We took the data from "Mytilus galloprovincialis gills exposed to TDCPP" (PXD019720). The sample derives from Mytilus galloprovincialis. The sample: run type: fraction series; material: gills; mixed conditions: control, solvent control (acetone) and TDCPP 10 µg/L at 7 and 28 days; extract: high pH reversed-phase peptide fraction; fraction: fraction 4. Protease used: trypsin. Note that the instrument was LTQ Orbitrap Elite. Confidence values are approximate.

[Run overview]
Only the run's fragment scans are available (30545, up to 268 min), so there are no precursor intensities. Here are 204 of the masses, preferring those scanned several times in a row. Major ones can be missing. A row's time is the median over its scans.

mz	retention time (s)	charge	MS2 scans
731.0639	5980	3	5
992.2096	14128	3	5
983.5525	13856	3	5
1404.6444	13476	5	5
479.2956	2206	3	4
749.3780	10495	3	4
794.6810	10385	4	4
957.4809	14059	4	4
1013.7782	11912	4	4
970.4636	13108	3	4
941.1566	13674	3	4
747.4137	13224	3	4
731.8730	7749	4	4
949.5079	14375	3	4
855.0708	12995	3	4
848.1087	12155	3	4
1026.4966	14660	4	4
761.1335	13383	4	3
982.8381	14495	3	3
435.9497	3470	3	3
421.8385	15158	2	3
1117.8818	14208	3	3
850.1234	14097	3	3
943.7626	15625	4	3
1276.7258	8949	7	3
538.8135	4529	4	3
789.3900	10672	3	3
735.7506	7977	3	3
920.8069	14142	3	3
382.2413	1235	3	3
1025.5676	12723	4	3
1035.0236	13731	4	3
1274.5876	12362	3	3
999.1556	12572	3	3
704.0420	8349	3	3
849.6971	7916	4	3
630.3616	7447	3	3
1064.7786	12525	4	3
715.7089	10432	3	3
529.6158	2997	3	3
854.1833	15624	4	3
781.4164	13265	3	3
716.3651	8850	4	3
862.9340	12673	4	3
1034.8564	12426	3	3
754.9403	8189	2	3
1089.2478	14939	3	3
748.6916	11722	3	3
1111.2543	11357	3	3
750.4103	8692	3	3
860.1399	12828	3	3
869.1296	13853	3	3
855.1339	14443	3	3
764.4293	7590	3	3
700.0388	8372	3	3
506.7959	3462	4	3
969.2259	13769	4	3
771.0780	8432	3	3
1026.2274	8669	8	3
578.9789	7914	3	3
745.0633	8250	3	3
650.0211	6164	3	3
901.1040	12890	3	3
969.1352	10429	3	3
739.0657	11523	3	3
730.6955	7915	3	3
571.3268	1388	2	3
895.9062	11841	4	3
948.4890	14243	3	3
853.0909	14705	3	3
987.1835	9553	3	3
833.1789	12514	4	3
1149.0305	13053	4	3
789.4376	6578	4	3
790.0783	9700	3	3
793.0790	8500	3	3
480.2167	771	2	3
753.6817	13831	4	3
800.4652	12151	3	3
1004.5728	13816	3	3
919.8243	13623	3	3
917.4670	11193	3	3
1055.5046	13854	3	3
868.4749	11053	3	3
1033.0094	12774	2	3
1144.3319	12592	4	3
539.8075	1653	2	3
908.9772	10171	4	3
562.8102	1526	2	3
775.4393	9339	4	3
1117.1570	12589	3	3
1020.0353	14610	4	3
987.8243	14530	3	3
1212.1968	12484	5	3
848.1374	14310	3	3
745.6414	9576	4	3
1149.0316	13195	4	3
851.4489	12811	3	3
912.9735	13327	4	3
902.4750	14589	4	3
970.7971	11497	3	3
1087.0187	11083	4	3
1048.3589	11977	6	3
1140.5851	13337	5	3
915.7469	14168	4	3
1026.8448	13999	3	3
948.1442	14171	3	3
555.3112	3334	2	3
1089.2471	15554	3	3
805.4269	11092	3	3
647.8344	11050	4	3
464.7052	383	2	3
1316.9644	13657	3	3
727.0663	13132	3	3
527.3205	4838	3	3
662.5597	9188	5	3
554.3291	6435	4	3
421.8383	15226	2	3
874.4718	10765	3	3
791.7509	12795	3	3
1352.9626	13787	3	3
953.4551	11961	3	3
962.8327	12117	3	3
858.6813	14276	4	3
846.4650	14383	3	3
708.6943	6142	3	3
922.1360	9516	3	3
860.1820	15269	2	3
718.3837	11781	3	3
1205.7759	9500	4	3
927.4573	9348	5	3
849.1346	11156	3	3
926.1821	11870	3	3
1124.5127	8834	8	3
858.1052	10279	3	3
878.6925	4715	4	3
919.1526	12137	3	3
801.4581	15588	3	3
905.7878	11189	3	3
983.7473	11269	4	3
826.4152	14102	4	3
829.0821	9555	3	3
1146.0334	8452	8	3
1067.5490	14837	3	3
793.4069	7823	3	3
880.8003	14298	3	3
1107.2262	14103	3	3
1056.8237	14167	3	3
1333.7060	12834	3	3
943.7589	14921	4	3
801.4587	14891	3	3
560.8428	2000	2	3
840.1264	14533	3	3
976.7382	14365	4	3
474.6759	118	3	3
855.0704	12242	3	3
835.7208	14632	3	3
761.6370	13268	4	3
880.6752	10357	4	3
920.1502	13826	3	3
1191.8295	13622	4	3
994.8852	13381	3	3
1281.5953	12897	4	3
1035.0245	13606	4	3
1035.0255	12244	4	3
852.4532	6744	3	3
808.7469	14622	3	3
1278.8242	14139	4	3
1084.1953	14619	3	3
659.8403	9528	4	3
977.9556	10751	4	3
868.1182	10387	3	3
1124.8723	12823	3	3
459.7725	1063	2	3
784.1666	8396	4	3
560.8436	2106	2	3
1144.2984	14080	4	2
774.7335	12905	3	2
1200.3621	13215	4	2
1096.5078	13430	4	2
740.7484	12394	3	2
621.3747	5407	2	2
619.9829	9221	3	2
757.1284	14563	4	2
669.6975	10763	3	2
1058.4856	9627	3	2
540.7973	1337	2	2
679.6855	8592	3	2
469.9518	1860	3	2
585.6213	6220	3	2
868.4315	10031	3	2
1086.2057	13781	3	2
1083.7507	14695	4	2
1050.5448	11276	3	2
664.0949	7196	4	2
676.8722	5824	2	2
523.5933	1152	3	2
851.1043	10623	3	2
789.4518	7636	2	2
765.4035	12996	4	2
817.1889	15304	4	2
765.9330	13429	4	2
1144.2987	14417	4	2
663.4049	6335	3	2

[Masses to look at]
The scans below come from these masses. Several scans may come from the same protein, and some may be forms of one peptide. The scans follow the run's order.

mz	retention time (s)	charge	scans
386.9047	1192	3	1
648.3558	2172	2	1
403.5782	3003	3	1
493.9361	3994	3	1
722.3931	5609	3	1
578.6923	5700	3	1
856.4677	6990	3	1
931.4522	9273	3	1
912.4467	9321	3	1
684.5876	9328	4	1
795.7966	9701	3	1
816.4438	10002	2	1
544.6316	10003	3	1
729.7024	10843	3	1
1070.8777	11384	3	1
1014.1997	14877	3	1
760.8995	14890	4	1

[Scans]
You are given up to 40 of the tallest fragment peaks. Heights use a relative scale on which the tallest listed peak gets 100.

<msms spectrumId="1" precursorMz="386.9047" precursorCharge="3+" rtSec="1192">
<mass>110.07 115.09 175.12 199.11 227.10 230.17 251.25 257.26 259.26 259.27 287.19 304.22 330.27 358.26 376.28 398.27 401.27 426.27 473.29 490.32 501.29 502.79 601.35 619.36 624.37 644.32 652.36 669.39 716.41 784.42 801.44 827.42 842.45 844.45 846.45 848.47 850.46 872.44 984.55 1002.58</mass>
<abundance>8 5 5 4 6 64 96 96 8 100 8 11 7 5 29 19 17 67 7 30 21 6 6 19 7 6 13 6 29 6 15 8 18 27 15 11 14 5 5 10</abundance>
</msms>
Sequences that fit:
* [+229.1629]-GRPGDAK[+229.1629] (fairly high)
Source protein: N-acetyltransferase domain-containing protein (MGAL_10B030462, A0A8B6DP71)
Ions assigned:
230.17 intact tag
287.19 b(1)
358.26 y(1)-H2O
376.28 y(1)
426.27 b(2)-NH3
601.35 y(4)-H2O
619.36 y(4)
716.41 y(5)

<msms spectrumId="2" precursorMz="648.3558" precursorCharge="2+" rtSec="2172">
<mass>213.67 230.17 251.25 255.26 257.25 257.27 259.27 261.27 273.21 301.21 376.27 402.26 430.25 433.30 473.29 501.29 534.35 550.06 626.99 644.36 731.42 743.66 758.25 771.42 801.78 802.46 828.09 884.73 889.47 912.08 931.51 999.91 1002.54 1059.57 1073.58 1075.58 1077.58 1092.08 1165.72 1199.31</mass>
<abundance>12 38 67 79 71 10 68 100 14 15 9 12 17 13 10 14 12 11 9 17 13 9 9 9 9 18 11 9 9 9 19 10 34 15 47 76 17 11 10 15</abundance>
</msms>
Sequences that fit:
* [+229.1629]-AEAM[+15.9949]NTGK[+229.1629] (fairly high)
Source protein: Carbonic anhydrase (CAII, A0A0N9FGL8)
Ions assigned:
230.17 intact tag
273.21 a(1)
301.21 b(1)
376.27 y(1)
402.26 a(2)
430.25 b(2)
433.30 y(2)
473.29 a(3)
501.29 b(3)
534.35 y(3)
802.46 y(6)-CH4SO
931.51 y(7)-CH4SO

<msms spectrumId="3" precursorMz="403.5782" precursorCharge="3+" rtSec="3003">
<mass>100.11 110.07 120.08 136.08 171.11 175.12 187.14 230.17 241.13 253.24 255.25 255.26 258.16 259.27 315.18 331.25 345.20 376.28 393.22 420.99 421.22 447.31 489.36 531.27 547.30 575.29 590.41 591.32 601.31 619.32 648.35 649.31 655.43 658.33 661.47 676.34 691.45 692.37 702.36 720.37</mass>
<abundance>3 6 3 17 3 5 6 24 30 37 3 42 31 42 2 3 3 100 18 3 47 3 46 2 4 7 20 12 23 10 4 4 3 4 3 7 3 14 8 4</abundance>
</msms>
Sequences that fit:
* TRYPTTLK[+229.1629] (high)
Source protein: Tektin (MGAL_10B089700, A0A8B6FPY5)
Ions assigned:
136.08 Imm-Y
230.17 intact tag
241.13 b(2)-NH3
258.16 b(2)
376.28 y(1)
393.22 a(3)
421.22 b(3)
489.36 y(2)
590.41 y(3)
591.32 a(5)
601.31 b(5)-H2O
619.32 b(5)
691.45 y(4)
692.37 a(6)
702.36 b(6)-H2O
720.37 b(6)

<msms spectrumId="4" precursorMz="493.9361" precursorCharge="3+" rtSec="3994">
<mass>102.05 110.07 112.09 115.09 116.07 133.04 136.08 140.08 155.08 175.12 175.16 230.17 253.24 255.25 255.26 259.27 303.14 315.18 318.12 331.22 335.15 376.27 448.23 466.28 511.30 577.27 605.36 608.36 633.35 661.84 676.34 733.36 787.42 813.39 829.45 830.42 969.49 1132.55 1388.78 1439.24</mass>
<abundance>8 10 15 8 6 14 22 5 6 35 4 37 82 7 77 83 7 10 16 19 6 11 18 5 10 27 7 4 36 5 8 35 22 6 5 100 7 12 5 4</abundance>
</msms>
Sequences that fit:
* [+229.1629]-TYRPGVELC[+57.0215]R (high)
Source protein: Tektin (MGAL_10B089700, A0A8B6FPY5)
Ions assigned:
102.05 Imm-E
112.09 Imm-R-NH3
133.04 Imm-C(cam)
136.08 Imm-Y
155.08 internal PG
175.12 y(1)
230.17 intact tag
318.12 y(2)-NH3
331.22 b(1)
335.15 y(2)
448.23 y(3)
466.28 a(2)
577.27 y(4)
633.35 b(3)-NH3
676.34 y(5)
733.36 y(6)
787.42 b(5)-NH3
813.39 y(7)-NH3
830.42 y(7)
969.49 y(8)-NH3
1132.55 y(9)-NH3

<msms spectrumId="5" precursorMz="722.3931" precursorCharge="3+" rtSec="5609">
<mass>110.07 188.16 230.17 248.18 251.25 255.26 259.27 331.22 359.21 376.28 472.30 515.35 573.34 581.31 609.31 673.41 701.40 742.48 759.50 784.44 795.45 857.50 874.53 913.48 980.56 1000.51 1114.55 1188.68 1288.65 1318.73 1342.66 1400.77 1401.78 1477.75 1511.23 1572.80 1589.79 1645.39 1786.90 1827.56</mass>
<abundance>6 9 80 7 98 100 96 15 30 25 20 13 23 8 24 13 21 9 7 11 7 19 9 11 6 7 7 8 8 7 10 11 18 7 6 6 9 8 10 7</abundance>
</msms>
Sequences that fit:
* [+229.1629]-EITQM[+15.9949]ESNIDNLRK[+229.1629] (high)
Source protein: Tektin (MGAL_10B089700, A0A8B6FPY5)
Ions assigned:
230.17 intact tag
331.22 a(1)
359.21 b(1)
376.28 y(1)
472.30 b(2)
515.35 y(2)-NH3
573.34 b(3)
673.41 a(4)
701.40 b(4)
742.48 y(4)-NH3
759.50 y(4)
784.44 b(5)-CH4SO
857.50 y(5)-NH3
874.53 y(5)
913.48 b(6)-CH4SO
1000.51 b(7)-CH4SO
1188.68 y(8)
1342.66 b(10)-CH4SO
1400.77 y(10)-CH4SO

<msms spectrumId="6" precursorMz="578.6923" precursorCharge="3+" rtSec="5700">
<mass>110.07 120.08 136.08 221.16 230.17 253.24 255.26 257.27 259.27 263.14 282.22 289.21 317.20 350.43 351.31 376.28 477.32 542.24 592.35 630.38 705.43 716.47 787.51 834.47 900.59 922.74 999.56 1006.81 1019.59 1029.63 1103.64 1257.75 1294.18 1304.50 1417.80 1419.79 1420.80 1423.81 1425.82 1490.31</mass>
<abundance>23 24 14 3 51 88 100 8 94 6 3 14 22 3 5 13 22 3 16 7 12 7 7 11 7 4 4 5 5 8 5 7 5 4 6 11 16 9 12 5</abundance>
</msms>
Sequences that fit:
* [+229.1629]-K[+229.1629]EALEIDTK[+229.1629] (high)
Source protein: Tektin (MGAL_10B089700, A0A8B6FPY5)
Ions assigned:
230.17 intact tag
376.28 y(1)
477.32 y(2)
592.35 y(3)
705.43 y(4)
716.47 b(2)
787.51 b(3)
834.47 y(5)
900.59 b(4)
1029.63 b(5)
1257.75 b(7)

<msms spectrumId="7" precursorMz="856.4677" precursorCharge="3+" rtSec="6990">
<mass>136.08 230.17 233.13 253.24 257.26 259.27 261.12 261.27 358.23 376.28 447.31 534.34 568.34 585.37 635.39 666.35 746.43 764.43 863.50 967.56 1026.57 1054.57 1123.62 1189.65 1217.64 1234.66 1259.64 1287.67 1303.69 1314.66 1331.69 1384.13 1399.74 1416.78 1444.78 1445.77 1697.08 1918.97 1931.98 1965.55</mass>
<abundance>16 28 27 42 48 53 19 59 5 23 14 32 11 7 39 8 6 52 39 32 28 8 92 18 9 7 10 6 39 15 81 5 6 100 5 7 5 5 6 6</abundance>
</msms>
Sequences that fit:
* [+229.1629]-QARPVADSYNIPYVETSAK[+229.1629] (high)
Source protein: small monomeric GTPase (MGAL_10B027263, A0A8B6DDK2)
Ions assigned:
136.08 Imm-Y
230.17 intact tag
233.13 internal PY-CO
261.12 internal PY
358.23 b(1)
376.28 y(1)
447.31 y(2)
534.34 y(3)
568.34 b(3)-NH3
585.37 b(3)
635.39 y(4)
666.35 b(10)(2+)
746.43 y(5)-H2O
764.43 y(5)
863.50 y(6)
967.56 b(7)
1026.57 y(7)
1054.57 b(8)
1123.62 y(8)
1189.65 a(9)
1217.64 b(9)
1303.69 a(10)
1314.66 b(10)-NH3
1331.69 b(10)
1416.78 a(11)
1444.78 b(11)

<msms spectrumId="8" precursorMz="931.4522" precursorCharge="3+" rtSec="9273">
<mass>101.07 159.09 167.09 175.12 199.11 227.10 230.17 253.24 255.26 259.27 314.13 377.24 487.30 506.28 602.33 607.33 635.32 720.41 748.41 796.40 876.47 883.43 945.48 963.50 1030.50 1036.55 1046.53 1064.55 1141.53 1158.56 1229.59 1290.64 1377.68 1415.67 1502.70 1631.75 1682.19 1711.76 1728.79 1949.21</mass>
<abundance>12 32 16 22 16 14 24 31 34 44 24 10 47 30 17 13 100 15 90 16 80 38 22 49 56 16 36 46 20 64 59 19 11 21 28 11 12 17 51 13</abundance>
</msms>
Sequences that fit:
* [+229.1629]-FEEIQSTPESWAQFSH[+57.0215]DNVVR (fairly high)
Source protein: Tektin (MGAL_10B089700, A0A8B6FPY5)
Ions assigned:
101.07 Imm-Q
159.09 Imm-W
175.12 y(1)
199.11 internal TP
227.10 internal PE
230.17 intact tag
314.13 internal PES
377.24 b(1)
487.30 y(4)
506.28 b(2)
602.33 y(5)
607.33 a(3)
635.32 b(3)
720.41 a(4)
748.41 b(4)
796.40 y(6)
876.47 b(5)
883.43 y(7)
945.48 b(6)-H2O
963.50 b(6)
1030.50 y(8)
1036.55 a(7)
1046.53 b(7)-H2O
1064.55 b(7)
1141.53 y(9)-NH3
1158.56 y(9)
1229.59 y(10)
1290.64 b(9)
1377.68 b(10)
1415.67 y(11)
1502.70 y(12)
1631.75 y(13)

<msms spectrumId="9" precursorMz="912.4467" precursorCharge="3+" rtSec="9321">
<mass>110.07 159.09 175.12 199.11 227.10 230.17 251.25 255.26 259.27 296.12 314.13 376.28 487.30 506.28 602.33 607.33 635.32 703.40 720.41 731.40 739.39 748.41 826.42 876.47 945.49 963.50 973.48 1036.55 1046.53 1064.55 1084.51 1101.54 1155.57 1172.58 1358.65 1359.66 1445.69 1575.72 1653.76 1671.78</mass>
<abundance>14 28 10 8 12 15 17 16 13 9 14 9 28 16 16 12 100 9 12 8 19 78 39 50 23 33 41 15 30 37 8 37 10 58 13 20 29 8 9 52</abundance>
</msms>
Relative to scan 8, the neutral mass is about 57.02 Da lighter. The peaks in common include that scan's b(3), b(4), b(5), b(6), b(7), y(1), y(4) and y(5). Moved by the same mass: scan 8's y(6) to 739.39, y(7) to 826.42, y(8) to 973.48, y(9) to 1101.54, y(10) to 1172.58.
Sequences that fit:
* [+229.1629]-FEEIQSTPESWAQFSHDNVVR (high)
Source protein: Tektin (MGAL_10B089700, A0A8B6FPY5)
Ions assigned:
110.07 Imm-H
159.09 Imm-W
175.12 y(1)
199.11 internal TP
227.10 internal PE
230.17 intact tag
296.12 internal PES-H2O
314.13 internal PES
487.30 y(4)
506.28 b(2)
602.33 y(5)
607.33 a(3)
635.32 b(3)
720.41 a(4)
739.39 y(6)
748.41 b(4)
826.42 y(7)
876.47 b(5)
945.49 b(6)-H2O
963.50 b(6)
973.48 y(8)
1036.55 a(7)
1046.53 b(7)-H2O
1064.55 b(7)
1084.51 y(9)-NH3
1101.54 y(9)
1172.58 y(10)
1359.66 b(10)-H2O
1445.69 y(12)
1653.76 y(14)-H2O
1671.78 y(14)

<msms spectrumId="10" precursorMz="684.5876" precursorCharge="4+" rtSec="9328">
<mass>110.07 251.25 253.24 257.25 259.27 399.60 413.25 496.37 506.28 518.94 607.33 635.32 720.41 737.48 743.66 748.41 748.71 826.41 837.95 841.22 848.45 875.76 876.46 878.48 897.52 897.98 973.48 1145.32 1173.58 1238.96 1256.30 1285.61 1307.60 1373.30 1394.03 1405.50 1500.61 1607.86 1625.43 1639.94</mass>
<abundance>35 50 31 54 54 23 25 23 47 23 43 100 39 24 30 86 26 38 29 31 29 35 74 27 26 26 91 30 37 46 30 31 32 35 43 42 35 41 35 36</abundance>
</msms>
Same neutral mass as scan 9, in a different charge state and at about the same time. Shared peaks include that scan's b(2), b(3), b(4), b(5), y(7) and y(8).
Sequences that fit:
* [+229.1629]-FEEIQSTPESWAQFSHDNVVR (fairly high)
Source protein: Tektin (MGAL_10B089700, A0A8B6FPY5)
Ions assigned:
110.07 Imm-H
506.28 b(2)
607.33 a(3)
635.32 b(3)
720.41 a(4)
748.41 b(4)
826.41 y(7)
876.46 b(5)
973.48 y(8)

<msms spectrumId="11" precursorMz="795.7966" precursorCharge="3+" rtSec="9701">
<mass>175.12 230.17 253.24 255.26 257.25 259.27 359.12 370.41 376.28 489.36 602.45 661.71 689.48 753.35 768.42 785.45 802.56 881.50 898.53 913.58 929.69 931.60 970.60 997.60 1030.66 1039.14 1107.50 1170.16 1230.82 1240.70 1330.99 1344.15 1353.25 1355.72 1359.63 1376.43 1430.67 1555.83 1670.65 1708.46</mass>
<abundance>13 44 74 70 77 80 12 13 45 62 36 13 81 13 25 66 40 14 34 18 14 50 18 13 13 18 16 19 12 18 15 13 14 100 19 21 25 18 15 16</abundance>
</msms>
Sequences that fit:
* [+229.1629]-RQGVDLVQDDVELSLLK[+229.1629] (high)
Source protein: Tektin (MGAL_10B089700, A0A8B6FPY5)
Ions assigned:
230.17 intact tag
359.12 internal QDD
376.28 y(1)
489.36 y(2)
602.45 y(3)
689.48 y(4)
768.42 b(5)-NH3
785.45 b(5)
802.56 y(5)
881.50 b(6)-NH3
898.53 b(6)
913.58 y(6)-H2O
931.60 y(6)
997.60 b(7)
1030.66 y(7)
1240.70 b(9)
1355.72 b(10)

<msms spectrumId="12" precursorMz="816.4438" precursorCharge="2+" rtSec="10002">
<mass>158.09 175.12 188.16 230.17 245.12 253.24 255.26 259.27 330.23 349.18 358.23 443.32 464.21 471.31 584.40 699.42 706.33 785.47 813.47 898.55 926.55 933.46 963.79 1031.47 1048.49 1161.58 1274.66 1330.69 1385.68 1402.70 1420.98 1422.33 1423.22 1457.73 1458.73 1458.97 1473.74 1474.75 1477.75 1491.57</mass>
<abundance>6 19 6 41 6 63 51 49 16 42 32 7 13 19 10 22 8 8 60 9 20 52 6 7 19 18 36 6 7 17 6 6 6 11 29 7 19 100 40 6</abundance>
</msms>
Sequences that fit:
* [+229.1629]-QLIDNILEDSSR (high)
Source protein: Tektin (MGAL_10B089700, A0A8B6FPY5)
Ions assigned:
158.09 y(1)-NH3
175.12 y(1)
230.17 intact tag
245.12 y(2)-NH3
330.23 a(1)
349.18 y(3)
358.23 b(1)
443.32 a(2)
464.21 y(4)
471.31 b(2)
584.40 b(3)
699.42 b(4)
706.33 y(6)
785.47 a(5)
813.47 b(5)
898.55 a(6)
926.55 b(6)
933.46 y(8)
1031.47 y(9)-NH3
1048.49 y(9)
1161.58 y(10)
1274.66 y(11)

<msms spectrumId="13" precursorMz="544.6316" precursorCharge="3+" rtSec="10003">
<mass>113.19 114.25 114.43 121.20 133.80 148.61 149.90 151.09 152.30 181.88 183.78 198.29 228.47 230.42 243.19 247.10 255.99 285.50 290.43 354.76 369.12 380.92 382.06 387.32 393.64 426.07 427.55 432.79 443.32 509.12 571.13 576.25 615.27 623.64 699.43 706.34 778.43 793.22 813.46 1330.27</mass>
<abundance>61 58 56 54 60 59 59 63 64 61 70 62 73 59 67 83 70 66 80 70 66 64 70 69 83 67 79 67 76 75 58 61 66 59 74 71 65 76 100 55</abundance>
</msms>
The same neutral mass as scan 12, at another charge and at about the same time. Recurring here: that scan's b(4), b(5) and y(6).
Sequences that fit:
* [+229.1629]-QLIDNILEDSSR (fairly high)
Source protein: Tektin (MGAL_10B089700, A0A8B6FPY5)
Ions assigned:
443.32 a(2)
699.43 b(4)
706.34 y(6)
813.46 b(5)

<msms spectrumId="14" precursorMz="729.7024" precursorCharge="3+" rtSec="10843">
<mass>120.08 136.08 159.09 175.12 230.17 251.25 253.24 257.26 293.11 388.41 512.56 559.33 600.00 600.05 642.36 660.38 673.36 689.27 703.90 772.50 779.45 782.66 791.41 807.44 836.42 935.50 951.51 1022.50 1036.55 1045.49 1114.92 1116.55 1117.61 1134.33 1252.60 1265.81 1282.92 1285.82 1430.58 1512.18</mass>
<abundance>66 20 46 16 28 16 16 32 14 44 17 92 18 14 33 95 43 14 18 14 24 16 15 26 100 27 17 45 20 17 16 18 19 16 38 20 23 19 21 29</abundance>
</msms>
Sequences that fit:
* [+229.1629]-TLDTFQTEWYELQQR (high)
Source protein: Sperm-associated antigen 16 protein (MGAL_10B035257, A0A8B6CBF6)
Ions assigned:
120.08 Imm-F
136.08 Imm-Y
159.09 Imm-W
175.12 y(1)
230.17 intact tag
293.11 internal YE
559.33 b(3)
642.36 b(4)-H2O
660.38 b(4)
673.36 y(5)
779.45 a(5)
807.44 b(5)
836.42 y(6)
935.50 b(6)
1022.50 y(7)
1036.55 b(7)
1252.60 y(9)

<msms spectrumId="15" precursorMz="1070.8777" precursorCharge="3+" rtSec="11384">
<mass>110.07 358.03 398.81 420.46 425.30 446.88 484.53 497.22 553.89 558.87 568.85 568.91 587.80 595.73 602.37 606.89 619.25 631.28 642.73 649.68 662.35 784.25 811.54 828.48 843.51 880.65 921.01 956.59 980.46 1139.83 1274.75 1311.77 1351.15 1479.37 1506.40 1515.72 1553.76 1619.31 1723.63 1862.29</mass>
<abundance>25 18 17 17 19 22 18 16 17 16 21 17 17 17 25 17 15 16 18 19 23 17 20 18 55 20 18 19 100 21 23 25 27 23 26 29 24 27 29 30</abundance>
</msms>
Sequences that fit:
* [+229.1629]-SALTIQLIQNHFVEEYDPTIEDSYR (low)
Source protein: small monomeric GTPase (MGAL_10B027263, A0A8B6DDK2), if the peptide is right
Ions assigned:
110.07 Imm-H
602.37 b(4)
843.51 b(6)
956.59 b(7)
980.46 y(8)
1311.77 b(10)

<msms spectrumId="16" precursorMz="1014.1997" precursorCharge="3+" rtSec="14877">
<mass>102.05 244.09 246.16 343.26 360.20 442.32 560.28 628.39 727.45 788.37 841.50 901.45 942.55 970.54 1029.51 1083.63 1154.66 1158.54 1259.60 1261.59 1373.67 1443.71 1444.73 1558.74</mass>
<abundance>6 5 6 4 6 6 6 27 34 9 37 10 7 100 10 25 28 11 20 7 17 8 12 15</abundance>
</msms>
Sequences that fit:
* [+229.1629]-LVGEVNEIAQSIDALTEQLNNAENAR (high)
Source protein: Tektin (MGAL_10B089700, A0A8B6FPY5)
Ions assigned:
102.05 Imm-E
244.09 internal NE
246.16 y(2)
343.26 b(1)
360.20 y(3)
442.32 b(2)
560.28 y(5)
628.39 b(4)
727.45 b(5)
788.37 y(7)
841.50 b(6)
901.45 y(8)
942.55 a(7)
970.54 b(7)
1029.51 y(9)
1083.63 b(8)
1154.66 b(9)
1158.54 y(10)
1259.60 y(11)
1443.71 y(13)
1558.74 y(14)

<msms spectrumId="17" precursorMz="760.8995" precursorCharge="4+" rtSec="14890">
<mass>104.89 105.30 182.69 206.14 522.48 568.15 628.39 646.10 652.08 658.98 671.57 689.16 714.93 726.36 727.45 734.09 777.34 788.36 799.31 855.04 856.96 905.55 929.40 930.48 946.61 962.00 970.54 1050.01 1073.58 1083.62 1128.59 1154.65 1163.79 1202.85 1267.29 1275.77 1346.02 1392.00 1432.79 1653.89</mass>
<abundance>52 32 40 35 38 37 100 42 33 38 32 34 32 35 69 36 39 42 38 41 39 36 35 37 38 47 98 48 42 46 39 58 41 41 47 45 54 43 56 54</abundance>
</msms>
The same neutral mass as scan 16, in a different charge state and at about the same time. Recurring here: scan 16's b(4), b(5), b(7), b(8), b(9) and y(7).
Sequences that fit:
* [+229.1629]-LVGEVNEIAQSIDALTEQLNNAENAR (low)
Source protein: Tektin (MGAL_10B089700, A0A8B6FPY5), if the peptide is right
Ions assigned:
628.39 b(4)
727.45 b(5)
788.36 y(7)
970.54 b(7)
1083.62 b(8)
1154.65 b(9)

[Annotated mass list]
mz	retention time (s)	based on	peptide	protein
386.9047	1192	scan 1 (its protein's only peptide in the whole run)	[+229.1629]-GRPGDAK[+229.1629]	N-acetyltransferase domain-containing protein (A0A8B6DP71) (rests on one peptide)
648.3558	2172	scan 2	[+229.1629]-AEAM[+15.9949]NTGK[+229.1629]	CAII
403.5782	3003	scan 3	TRYPTTLK[+229.1629]	Tektin (A0A8B6FPY5)
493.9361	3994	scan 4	[+229.1629]-TYRPGVELC[+57.0215]R	Tektin (A0A8B6FPY5)
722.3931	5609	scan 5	[+229.1629]-EITQM[+15.9949]ESNIDNLRK[+229.1629]	Tektin (A0A8B6FPY5)
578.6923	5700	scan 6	[+229.1629]-K[+229.1629]EALEIDTK[+229.1629]	Tektin (A0A8B6FPY5)
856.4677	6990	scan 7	[+229.1629]-QARPVADSYNIPYVETSAK[+229.1629]	small monomeric GTPase (A0A8B6DDK2)
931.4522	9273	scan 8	[+229.1629]-FEEIQSTPESWAQFSH[+57.0215]DNVVR	Tektin (A0A8B6FPY5)
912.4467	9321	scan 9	[+229.1629]-FEEIQSTPESWAQFSHDNVVR	Tektin (A0A8B6FPY5)
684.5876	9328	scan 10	[+229.1629]-FEEIQSTPESWAQFSHDNVVR	Tektin (A0A8B6FPY5)
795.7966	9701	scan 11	[+229.1629]-RQGVDLVQDDVELSLLK[+229.1629]	Tektin (A0A8B6FPY5)
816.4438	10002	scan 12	[+229.1629]-QLIDNILEDSSR	Tektin (A0A8B6FPY5)
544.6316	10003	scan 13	[+229.1629]-QLIDNILEDSSR	Tektin (A0A8B6FPY5)
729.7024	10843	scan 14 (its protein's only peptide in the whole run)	[+229.1629]-TLDTFQTEWYELQQR	Sperm-associated antigen 16 protein (A0A8B6CBF6) (rests on one peptide)
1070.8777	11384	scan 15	[+229.1629]-SALTIQLIQNHFVEEYDPTIEDSYR (uncertain)	small monomeric GTPase (A0A8B6DDK2), if the peptide is right
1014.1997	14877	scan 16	[+229.1629]-LVGEVNEIAQSIDALTEQLNNAENAR	Tektin (A0A8B6FPY5)
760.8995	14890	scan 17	[+229.1629]-LVGEVNEIAQSIDALTEQLNNAENAR (uncertain)	Tektin (A0A8B6FPY5), if the peptide is right

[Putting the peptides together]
- Scans 3, 4, 5, 6, 8, 9, 10, 11, 12, 13 and 16: 8 peptides of Tektin (MGAL_10B089700, A0A8B6FPY5). These scans cover residues 164-180, 221-229, 249-269, 282-293, 330-343, 363-372, 379-404 and 437-444 of its 449 residues. Scan 17 may belong here too.